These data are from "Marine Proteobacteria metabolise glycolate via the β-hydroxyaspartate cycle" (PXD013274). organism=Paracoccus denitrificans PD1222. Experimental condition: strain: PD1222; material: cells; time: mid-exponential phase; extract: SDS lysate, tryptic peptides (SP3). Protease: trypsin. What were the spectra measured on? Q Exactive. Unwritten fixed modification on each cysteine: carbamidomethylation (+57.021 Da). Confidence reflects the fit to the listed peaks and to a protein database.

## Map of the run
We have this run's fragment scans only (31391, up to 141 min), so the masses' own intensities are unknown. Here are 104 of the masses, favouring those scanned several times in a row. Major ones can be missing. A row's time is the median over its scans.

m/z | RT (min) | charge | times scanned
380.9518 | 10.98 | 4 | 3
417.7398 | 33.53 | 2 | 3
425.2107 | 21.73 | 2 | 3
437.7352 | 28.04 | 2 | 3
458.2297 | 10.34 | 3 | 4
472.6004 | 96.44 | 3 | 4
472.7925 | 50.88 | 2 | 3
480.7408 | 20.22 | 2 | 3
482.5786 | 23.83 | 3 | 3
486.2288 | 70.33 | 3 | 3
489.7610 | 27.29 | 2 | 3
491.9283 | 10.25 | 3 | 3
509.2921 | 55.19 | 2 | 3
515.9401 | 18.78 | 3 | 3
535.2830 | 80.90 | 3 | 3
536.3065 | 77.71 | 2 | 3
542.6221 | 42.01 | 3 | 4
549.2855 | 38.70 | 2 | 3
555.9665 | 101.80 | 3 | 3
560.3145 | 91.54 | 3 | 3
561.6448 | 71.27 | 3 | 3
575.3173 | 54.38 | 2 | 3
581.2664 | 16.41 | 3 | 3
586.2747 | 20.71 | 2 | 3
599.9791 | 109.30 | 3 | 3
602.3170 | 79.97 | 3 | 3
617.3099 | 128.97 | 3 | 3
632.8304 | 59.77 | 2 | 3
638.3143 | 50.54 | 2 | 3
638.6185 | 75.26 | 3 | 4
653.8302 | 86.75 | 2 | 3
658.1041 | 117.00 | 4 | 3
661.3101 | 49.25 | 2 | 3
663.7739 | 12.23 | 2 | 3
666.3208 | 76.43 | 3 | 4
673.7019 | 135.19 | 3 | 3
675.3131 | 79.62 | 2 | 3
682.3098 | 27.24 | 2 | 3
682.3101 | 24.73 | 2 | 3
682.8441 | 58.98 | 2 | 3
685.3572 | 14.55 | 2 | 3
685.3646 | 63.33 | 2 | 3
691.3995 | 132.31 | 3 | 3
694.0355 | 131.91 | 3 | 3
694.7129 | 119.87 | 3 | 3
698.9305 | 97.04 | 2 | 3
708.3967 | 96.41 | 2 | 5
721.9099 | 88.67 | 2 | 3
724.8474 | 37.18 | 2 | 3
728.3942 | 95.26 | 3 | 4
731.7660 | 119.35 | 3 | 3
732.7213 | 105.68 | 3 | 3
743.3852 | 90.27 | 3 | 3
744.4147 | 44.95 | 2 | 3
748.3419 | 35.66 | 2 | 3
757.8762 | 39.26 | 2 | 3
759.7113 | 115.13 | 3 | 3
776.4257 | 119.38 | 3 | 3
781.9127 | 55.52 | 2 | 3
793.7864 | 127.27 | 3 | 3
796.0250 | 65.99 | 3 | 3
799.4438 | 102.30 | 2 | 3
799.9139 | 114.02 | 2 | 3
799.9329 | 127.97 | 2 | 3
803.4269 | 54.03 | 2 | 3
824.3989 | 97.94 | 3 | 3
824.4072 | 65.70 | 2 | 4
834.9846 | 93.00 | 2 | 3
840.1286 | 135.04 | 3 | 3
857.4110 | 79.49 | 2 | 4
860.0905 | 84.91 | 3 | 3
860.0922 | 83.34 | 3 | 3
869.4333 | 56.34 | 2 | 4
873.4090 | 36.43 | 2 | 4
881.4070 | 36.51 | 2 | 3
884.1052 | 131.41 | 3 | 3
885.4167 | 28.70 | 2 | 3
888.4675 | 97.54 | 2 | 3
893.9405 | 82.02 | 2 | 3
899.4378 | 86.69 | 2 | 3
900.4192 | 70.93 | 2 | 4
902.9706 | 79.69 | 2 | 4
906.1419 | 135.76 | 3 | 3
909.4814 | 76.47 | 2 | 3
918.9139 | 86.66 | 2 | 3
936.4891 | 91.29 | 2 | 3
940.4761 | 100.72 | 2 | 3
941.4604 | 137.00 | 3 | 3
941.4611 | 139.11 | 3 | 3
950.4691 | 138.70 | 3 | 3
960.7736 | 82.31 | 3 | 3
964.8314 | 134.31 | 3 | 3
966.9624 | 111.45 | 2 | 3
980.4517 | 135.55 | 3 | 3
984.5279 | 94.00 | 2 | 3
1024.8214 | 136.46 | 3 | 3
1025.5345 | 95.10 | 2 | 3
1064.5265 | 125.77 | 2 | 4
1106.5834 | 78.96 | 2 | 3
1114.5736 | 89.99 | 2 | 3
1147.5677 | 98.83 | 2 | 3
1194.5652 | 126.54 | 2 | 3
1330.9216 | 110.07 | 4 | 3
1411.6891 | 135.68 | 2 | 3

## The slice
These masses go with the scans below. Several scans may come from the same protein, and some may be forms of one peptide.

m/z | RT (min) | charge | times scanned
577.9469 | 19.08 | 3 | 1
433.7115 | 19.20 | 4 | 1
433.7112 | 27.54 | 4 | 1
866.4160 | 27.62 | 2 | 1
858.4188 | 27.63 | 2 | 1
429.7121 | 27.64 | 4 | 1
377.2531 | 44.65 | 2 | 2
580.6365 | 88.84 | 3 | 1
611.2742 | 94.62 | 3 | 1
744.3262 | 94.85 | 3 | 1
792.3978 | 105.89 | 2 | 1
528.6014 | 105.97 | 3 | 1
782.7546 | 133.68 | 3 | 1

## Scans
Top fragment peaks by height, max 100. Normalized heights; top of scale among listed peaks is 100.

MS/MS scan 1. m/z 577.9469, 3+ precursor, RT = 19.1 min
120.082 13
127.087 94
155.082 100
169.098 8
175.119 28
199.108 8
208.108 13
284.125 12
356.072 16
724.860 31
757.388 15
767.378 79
Peptide: GPEGGVAM[Oxidation]LHPEHAGTR - very likely
Peak identities:
127.09 → a2
155.08 → b2
175.12 → y1
284.13 → b3
724.86 → y14 2+
767.38 → y7

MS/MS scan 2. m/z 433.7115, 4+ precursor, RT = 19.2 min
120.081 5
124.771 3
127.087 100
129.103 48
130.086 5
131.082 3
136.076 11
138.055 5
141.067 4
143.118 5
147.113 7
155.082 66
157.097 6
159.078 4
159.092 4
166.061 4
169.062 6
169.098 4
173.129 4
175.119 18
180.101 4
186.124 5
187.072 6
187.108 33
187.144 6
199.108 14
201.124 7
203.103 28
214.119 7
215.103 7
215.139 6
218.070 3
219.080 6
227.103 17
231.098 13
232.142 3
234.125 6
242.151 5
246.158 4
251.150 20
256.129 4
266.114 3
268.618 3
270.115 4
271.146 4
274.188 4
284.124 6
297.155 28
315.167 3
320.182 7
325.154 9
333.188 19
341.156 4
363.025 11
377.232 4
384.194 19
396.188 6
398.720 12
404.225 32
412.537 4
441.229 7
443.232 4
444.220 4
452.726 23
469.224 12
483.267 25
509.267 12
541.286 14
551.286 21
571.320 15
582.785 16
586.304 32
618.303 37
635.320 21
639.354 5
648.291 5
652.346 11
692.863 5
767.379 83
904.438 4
The same neutral mass as scan 1, at another charge and at about the same time. Recurring here: scan 1's b2, b3, y1 and y7.
Peptide: GPEGGVAM[Oxidation]LHPEHAGTR - near certain
Peak identities:
127.09 → a2
129.10 → int(GV-CO)
131.08 → int(GT-CO)
141.07 → int(GT-H2O)
155.08 → b2
157.10 → int(GV)
159.08 → int(GT)
169.06 → int(EG-H2O)
175.12 → y1
187.07 → int(EG)
199.11 → int(PE-CO)
214.12 → int(GGV)
219.08 → int(AM[Oxidation])
227.10 → int(PE)
251.15 → int(LH)
256.13 → a3
266.11 → b3-H2O
271.15 → y5 2+
284.12 → b3
333.19 → y3
384.19 → y7 2+
404.23 → y4
412.54 → y11 3+
452.73 → y8 2+
469.22 → int(AM[Oxidation]LH)
509.27 → y9 2+
541.29 → y5
582.79 → y10 2+
586.30 → y11-CH4SO 2+
618.30 → y11 2+
767.38 → y7
904.44 → y8

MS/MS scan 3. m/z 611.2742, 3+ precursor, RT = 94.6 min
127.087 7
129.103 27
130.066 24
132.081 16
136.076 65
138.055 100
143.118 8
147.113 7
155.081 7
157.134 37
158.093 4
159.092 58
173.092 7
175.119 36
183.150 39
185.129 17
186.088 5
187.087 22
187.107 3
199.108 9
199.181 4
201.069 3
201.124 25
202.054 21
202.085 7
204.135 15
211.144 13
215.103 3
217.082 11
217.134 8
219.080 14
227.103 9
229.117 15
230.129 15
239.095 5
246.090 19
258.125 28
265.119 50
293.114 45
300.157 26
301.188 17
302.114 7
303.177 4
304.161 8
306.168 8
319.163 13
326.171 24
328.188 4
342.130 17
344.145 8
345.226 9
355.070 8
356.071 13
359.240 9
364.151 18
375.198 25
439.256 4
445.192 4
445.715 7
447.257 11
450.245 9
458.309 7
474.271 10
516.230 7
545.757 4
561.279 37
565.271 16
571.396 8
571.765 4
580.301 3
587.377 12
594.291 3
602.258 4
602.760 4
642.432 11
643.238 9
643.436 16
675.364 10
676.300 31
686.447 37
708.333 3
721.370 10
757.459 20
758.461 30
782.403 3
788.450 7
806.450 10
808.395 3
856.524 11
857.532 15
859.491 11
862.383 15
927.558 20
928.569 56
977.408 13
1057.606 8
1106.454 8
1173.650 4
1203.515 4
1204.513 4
Peptide: ALDIDTPEDWDWAER - near certain
Peak identities:
157.13 → a2
158.09 → y1-NH3
159.09 → immonium W
175.12 → y1
185.13 → b2
300.16 → b3
304.16 → y2
342.13 → int(PED)
344.15 → int(DID)
375.20 → y3
445.19 → int(DIDT)
561.28 → y4
602.26 → y9 2+
602.76 → y9 2+ iso1
643.24 → int(PEDWD)
676.30 → y5
862.38 → y6
977.41 → y7
1106.45 → y8
1203.52 → y9
1204.51 → y9 iso1

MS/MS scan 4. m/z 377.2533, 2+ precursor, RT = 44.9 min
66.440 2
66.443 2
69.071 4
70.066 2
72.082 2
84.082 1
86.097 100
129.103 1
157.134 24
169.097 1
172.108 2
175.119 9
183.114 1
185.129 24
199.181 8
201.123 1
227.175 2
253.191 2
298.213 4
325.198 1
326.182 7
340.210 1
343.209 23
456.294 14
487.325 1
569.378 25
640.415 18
Peptide: IAIIPAR - near certain
Peak identities:
70.07 → immonium P
86.10 → immonium L/I
157.13 → a2
169.10 → int(PA)
175.12 → y1
185.13 → b2
199.18 → int(II-CO)
227.18 → int(II)
298.21 → b3
325.20 → y3-H2O
326.18 → y3-NH3
343.21 → y3
456.29 → y4
569.38 → y5
640.42 → y6

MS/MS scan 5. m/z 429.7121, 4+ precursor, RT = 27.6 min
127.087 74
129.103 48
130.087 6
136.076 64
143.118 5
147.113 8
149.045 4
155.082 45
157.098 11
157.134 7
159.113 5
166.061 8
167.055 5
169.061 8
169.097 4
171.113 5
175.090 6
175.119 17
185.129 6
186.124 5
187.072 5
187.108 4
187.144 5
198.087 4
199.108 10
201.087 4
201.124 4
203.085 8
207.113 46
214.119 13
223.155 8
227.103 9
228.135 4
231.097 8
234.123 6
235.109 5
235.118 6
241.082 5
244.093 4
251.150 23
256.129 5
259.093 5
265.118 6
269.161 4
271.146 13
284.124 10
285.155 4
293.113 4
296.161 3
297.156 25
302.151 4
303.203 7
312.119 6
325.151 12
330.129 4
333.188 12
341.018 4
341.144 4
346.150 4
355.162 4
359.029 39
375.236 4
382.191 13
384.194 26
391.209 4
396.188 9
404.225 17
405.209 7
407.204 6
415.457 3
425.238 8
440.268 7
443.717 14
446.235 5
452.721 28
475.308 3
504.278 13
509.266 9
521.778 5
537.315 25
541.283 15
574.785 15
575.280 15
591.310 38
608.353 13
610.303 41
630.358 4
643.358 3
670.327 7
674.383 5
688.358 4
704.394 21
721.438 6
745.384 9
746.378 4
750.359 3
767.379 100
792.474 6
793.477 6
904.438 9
Compared with scan 2, this peptide measures about 16.00 Da lighter. The peaks in common include scan 2's y4, y5, y5 2+, y7, y7 2+, y8, y8 2+ and y9 2+. Moved by the same mass, divided by the ion's charge: scan 2's y10 2+ to 574.79, y11 2+ to 610.30, y11 3+ to 407.20.
Peptide: GPEGGVAMLHPEHAGTR - near certain
Peak identities:
127.09 → a2
155.08 → b2
175.12 → y1
214.12 → int(GGV)
228.14 → int(GVA)
244.09 → int(EGG)
256.13 → a3
271.15 → y5 2+
284.12 → b3
285.16 → int(GGVA)
302.15 → y8 3+
333.19 → y3
341.14 → b4
382.19 → int(MLH)
384.19 → y7 2+
404.23 → y4
407.20 → y11 3+
415.46 → y16 4+
443.72 → y8-H2O 2+
452.72 → y8 2+
509.27 → y9 2+
541.28 → y5
574.79 → y10 2+
610.30 → y11 2+
670.33 → y6
750.36 → y7-NH3
767.38 → y7
904.44 → y8
Apparently also in the isolation window: LGLEAEAR, 2+, precursor 429.74. Ions: b2 171.11, y4 446.24, y5 575.28, y6 688.36, y7 745.38

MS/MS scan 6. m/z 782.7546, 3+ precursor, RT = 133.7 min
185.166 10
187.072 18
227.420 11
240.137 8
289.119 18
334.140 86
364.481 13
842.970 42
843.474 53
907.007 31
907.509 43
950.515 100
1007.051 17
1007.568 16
Peptide: DAFLSGAPMFSTLARPWILPR - very likely
Peak identities:
187.07 → b2
334.14 → b3
842.97 → y14 2+
843.47 → y14 2+ iso1
907.01 → y16 2+
907.51 → y16 2+ iso1
950.52 → y17 2+
1007.05 → y18 2+

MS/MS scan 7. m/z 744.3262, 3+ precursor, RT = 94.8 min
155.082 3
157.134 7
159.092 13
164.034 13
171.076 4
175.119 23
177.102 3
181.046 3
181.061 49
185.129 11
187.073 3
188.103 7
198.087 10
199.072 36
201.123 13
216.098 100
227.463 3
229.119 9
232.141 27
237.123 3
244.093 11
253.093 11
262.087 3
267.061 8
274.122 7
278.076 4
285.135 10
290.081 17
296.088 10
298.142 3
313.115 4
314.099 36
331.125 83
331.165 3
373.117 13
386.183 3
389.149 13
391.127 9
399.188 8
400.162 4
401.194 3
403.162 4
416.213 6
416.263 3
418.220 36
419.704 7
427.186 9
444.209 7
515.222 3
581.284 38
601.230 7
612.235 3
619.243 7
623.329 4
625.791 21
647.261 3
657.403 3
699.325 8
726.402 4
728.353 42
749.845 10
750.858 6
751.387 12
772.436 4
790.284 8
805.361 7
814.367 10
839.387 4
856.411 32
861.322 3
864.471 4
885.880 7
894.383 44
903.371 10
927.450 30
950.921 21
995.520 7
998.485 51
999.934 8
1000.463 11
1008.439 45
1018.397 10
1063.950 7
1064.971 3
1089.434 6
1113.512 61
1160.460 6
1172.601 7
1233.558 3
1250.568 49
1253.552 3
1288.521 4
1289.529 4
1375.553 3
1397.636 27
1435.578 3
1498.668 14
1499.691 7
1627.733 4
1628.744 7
Peptide: SQDLCETFHDAAQFYWGR - near certain
Peak identities:
159.09 → immonium W
175.12 → y1
187.07 → int(DA)
188.10 → a2
198.09 → b2-H2O
199.07 → b2-NH3
201.12 → int(DL-CO)
216.10 → b2
229.12 → int(DL)
232.14 → y2
244.09 → int(QD)
253.09 → int(HD)
262.09 → int(CE-CO)
274.12 → int(LC)
285.14 → int(FH)
290.08 → int(CE)
313.12 → b3-H2O
314.10 → b3-NH3
331.13 → b3
373.12 → int(CET-H2O)
386.18 → int(TFH)
389.15 → int(DLC)
391.13 → int(CET)
400.16 → int(FHD)
401.19 → y3-NH3
403.16 → int(LCE)
416.21 → a4
418.22 → y3
427.19 → b4-NH3
444.21 → b4
515.22 → int(ETFH)
581.28 → y4
625.79 → y10 2+
699.33 → y11 2+
728.35 → y5
749.85 → y12 2+
805.36 → y13-H2O 2+
814.37 → y13 2+
839.39 → y6-NH3
856.41 → y6
885.88 → y14-NH3 2+
894.38 → y14 2+
927.45 → y7
950.92 → y15 2+
998.49 → y8
999.93 → y16-NH3 2+
1008.44 → y16 2+
1063.95 → y17-NH3 2+
1113.51 → y9
1250.57 → y10
1375.55 → b12
1397.64 → y11
1627.73 → y13
1628.74 → y13 iso1

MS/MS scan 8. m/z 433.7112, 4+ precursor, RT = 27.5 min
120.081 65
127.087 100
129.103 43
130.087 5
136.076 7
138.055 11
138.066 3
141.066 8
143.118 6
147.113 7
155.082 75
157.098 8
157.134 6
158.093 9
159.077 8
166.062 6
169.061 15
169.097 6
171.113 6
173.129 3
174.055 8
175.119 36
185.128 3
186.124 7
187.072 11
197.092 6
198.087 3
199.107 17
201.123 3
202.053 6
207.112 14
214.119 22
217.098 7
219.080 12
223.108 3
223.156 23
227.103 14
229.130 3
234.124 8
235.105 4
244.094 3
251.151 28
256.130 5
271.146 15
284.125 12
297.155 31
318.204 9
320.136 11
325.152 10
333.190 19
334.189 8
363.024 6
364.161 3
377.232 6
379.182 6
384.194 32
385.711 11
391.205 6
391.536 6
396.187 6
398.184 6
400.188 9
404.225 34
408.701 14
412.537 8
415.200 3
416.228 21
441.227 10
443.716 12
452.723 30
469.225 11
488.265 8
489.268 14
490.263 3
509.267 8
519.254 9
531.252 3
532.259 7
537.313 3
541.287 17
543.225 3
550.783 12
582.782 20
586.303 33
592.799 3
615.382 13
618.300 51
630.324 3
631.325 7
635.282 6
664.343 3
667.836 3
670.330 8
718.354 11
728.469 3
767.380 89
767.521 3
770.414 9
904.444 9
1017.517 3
The same precursor as scan 2, but 8 min later. The peaks in common include scan 2's y7, y7 2+, y8, y8 2+, y9 2+, y10 2+, y11 2+ and y11 3+.
Peptide: GPEGGVAM[Oxidation]LHPEHAGTR - near certain
Peak identities:
127.09 → a2
129.10 → int(GV-CO)
141.07 → int(GT-H2O)
143.12 → int(VA-CO)
155.08 → b2
157.10 → int(GV)
158.09 → y1-NH3
159.08 → int(GT)
169.06 → int(EG-H2O)
171.11 → int(VA)
175.12 → y1
187.07 → int(EG)
199.11 → int(PE-CO)
214.12 → int(GGV)
219.08 → int(AM[Oxidation])
223.16 → int(LH-CO)
227.10 → int(PE)
244.09 → int(EGG)
251.15 → int(LH)
256.13 → a3
271.15 → y5 2+
284.13 → b3
333.19 → y3
364.16 → int(HPE)
384.19 → y7 2+
398.18 → int(M[Oxidation]LH)
404.23 → y4
412.54 → y11 3+
443.72 → y8-H2O 2+
452.72 → y8 2+
469.23 → int(AM[Oxidation]LH)
509.27 → y9 2+
541.29 → y5
550.78 → y10-CH4SO 2+
582.78 → y10 2+
586.30 → y11-CH4SO 2+
618.30 → y11 2+
667.84 → y12 2+
670.33 → y6
767.38 → y7
904.44 → y8
1017.52 → y9

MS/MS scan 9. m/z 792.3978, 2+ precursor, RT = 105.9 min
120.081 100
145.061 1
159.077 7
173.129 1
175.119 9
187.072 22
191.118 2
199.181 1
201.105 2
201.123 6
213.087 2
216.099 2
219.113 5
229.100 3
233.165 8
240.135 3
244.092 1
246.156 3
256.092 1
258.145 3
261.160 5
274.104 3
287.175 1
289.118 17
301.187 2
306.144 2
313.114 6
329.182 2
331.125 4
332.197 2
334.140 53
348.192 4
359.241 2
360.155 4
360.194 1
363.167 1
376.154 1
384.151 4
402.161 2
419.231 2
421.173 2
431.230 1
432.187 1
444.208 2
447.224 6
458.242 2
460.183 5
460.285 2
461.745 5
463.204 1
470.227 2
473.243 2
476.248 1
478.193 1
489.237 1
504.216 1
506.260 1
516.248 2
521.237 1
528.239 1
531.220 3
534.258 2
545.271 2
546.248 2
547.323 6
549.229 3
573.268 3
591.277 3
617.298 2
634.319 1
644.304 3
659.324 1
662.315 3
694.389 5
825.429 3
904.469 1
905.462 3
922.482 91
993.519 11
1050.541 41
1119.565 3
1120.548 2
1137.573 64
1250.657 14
Against scan 6, this peptide measures about 762.46 Da lighter. Shared peaks include that scan's b2 and b3. Moved by the same mass, divided by the ion's charge: scan 6's y14 2+ to 461.75 (y8 2+ here).
Peptide: DAFLSGAPMFSTLAR - near certain
Peak identities:
120.08 → immonium F
145.06 → int(SG)
159.08 → a2
173.13 → int(LS-CO)
175.12 → y1
187.07 → b2
191.12 → int(AF-CO)
201.11 → int(PM-CO)
201.12 → int(LS)
216.10 → int(SGA)
219.11 → int(AF)
229.10 → int(PM)
233.17 → int(FL-CO)
240.14 → int(LSG-H2O)
246.16 → y2
258.15 → int(LSG)
261.16 → int(FL)
306.14 → a3
329.18 → int(LSGA)
332.20 → int(AFL)
334.14 → b3
348.19 → int(FLS)
359.24 → y3
419.23 → a4
447.22 → b4
460.29 → y4
461.75 → y8 2+
463.20 → int(PMFS)
506.26 → a5
516.25 → b5-H2O
534.26 → b5
547.32 → y5
573.27 → b6-H2O
591.28 → b6
634.32 → a7
644.30 → b7-H2O
662.32 → b7
694.39 → y6
825.43 → y7
904.47 → y8-H2O
905.46 → y8-NH3
922.48 → y8
993.52 → y9
1050.54 → y10
1119.57 → y11-H2O
1120.55 → y11-NH3
1137.57 → y11
1250.66 → y12

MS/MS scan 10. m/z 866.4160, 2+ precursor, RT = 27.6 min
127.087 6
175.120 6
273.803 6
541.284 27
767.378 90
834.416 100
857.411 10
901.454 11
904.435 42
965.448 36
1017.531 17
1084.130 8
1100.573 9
Same neutral mass as scan 2, in a different charge state, but 8 min later. The peaks in common include scan 2's y1, y5, y7 and y8.
Peptide: GPEGGVAM[Oxidation]LHPEHAGTR - very likely
Peak identities:
127.09 → a2
175.12 → y1
541.28 → y5
767.38 → y7
834.42 → prec-CH4SO 2+
857.41 → prec-H2O 2+
901.45 → b10-CH4SO
904.44 → y8
965.45 → b10
1017.53 → y9

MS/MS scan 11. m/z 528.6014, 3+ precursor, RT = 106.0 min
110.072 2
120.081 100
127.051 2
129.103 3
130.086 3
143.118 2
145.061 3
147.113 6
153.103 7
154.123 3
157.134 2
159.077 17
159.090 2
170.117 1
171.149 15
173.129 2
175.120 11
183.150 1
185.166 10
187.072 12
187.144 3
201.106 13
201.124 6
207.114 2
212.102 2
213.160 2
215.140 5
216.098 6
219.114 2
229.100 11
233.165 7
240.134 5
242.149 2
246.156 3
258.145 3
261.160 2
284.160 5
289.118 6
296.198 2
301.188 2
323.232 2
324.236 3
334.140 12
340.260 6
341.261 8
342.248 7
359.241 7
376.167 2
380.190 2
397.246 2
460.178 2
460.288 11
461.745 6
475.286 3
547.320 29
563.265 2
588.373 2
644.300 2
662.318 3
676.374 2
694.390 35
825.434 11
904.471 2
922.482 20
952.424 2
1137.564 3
Same neutral mass as scan 9, in a different charge state and at about the same time. The peaks in common include that scan's y3, y4, y5, y6, y7, y8, y8 2+ and y11.
Peptide: DAFLSGAPMFSTLAR - near certain
Peak identities:
120.08 → immonium F
127.05 → int(SG-H2O)
145.06 → int(SG)
159.08 → a2
173.13 → int(LS-CO)
175.12 → y1
187.07 → b2
187.14 → int(TL-CO)
201.11 → int(PM-CO)
201.12 → int(LS)
215.14 → int(TL)
216.10 → int(SGA)
219.11 → int(AF)
229.10 → int(PM)
233.17 → int(FL-CO)
240.13 → int(LSG-H2O)
246.16 → y2
258.15 → int(LSG)
261.16 → int(FL)
334.14 → b3
359.24 → y3
376.17 → int(PMF)
460.29 → y4
461.75 → y8 2+
547.32 → y5
644.30 → b7-H2O
662.32 → b7
676.37 → y6-H2O
694.39 → y6
825.43 → y7
904.47 → y8-H2O
922.48 → y8
1137.56 → y11

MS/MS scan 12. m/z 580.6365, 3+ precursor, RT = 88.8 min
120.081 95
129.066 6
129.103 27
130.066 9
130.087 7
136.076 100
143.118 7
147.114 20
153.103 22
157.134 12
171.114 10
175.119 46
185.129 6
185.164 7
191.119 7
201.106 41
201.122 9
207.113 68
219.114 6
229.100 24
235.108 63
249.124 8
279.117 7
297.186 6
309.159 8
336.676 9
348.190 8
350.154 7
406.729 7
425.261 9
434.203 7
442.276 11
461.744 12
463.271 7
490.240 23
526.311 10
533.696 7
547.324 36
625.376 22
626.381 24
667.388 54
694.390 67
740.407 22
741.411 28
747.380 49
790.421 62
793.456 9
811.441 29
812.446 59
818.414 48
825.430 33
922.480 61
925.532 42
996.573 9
Against scan 11, the neutral mass is about 156.11 Da heavier. Recurring here: that scan's y1, y5, y6, y7, y8 and y8 2+. Moved by the same mass: that scan's b3 to 490.24 (b4 here), b7 to 818.41 (b8 here).
Peptide: RDAFLSGAPMFSTLAR - very likely
Peak identities:
120.08 → immonium F
175.12 → y1
336.68 → b6-H2O 2+
348.19 → int(FLS)
442.28 → y4-H2O
461.74 → y8 2+
490.24 → b4
547.32 → y5
694.39 → y6
747.38 → b7
790.42 → a8
818.41 → b8
825.43 → y7
922.48 → y8

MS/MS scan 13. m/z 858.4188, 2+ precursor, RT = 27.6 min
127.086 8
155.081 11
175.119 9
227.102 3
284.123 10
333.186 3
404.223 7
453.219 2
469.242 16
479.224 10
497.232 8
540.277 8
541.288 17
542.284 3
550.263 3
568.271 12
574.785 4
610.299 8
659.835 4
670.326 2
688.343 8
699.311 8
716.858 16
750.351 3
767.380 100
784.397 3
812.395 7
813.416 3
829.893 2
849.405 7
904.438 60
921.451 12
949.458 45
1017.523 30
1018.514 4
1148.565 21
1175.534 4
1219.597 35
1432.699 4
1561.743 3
Same neutral mass as scan 5, at another charge and at about the same time. The peaks in common include scan 5's y3, y4, y5, y6, y7, y8, y10 2+ and y11 2+.
Peptide: GPEGGVAMLHPEHAGTR - near certain
Peak identities:
127.09 → a2
155.08 → b2
175.12 → y1
227.10 → int(PE)
284.12 → b3
333.19 → y3
404.22 → y4
469.24 → a6
479.22 → b6-H2O
497.23 → b6
540.28 → a7
541.29 → y5
550.26 → b7-H2O
568.27 → b7
574.79 → y10 2+
610.30 → y11 2+
659.84 → y12 2+
670.33 → y6
688.34 → y13 2+
699.31 → b8
716.86 → y14 2+
750.35 → y7-NH3
767.38 → y7
784.40 → a9
812.40 → b9
829.89 → y16 2+
849.41 → prec-H2O 2+
904.44 → y8
949.46 → b10
1017.52 → y9
1148.57 → y10
1175.53 → b12
1219.60 → y11
1432.70 → y14
1561.74 → y15

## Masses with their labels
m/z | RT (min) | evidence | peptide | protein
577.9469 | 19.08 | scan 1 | GPEGGVAM[Oxidation]LHPEHAGTR | Acylneuraminate cytidylyltransferase (A1AY60)
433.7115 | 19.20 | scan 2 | GPEGGVAM[Oxidation]LHPEHAGTR | Acylneuraminate cytidylyltransferase (A1AY60)
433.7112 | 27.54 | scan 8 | GPEGGVAM[Oxidation]LHPEHAGTR | Acylneuraminate cytidylyltransferase (A1AY60)
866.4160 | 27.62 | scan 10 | GPEGGVAM[Oxidation]LHPEHAGTR | Acylneuraminate cytidylyltransferase (A1AY60)
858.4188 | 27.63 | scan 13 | GPEGGVAMLHPEHAGTR | Acylneuraminate cytidylyltransferase (A1AY60)
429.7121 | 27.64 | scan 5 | GPEGGVAMLHPEHAGTR | Acylneuraminate cytidylyltransferase (A1AY60)
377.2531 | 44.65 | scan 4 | IAIIPAR | Acylneuraminate cytidylyltransferase (A1AY60)
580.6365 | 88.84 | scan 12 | RDAFLSGAPMFSTLAR | Acylneuraminate cytidylyltransferase (A1AY60)
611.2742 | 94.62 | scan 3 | ALDIDTPEDWDWAER | Acylneuraminate cytidylyltransferase (A1AY60)
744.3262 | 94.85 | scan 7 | SQDLCETFHDAAQFYWGR | Acylneuraminate cytidylyltransferase (A1AY60)
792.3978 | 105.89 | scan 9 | DAFLSGAPMFSTLAR | Acylneuraminate cytidylyltransferase (A1AY60)
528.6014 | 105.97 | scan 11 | DAFLSGAPMFSTLAR | Acylneuraminate cytidylyltransferase (A1AY60)
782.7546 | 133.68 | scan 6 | DAFLSGAPMFSTLARPWILPR | Acylneuraminate cytidylyltransferase (A1AY60)

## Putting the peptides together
- Scans 1, 2, 3, 4, 5, 6, 7, 8, 9, 10, 11, 12 and 13: 7 peptides of Acylneuraminate cytidylyltransferase (Pden_0087, A1AY60). These scans cover residues 3-9, 150-206 and 209-223 of its 236 residues.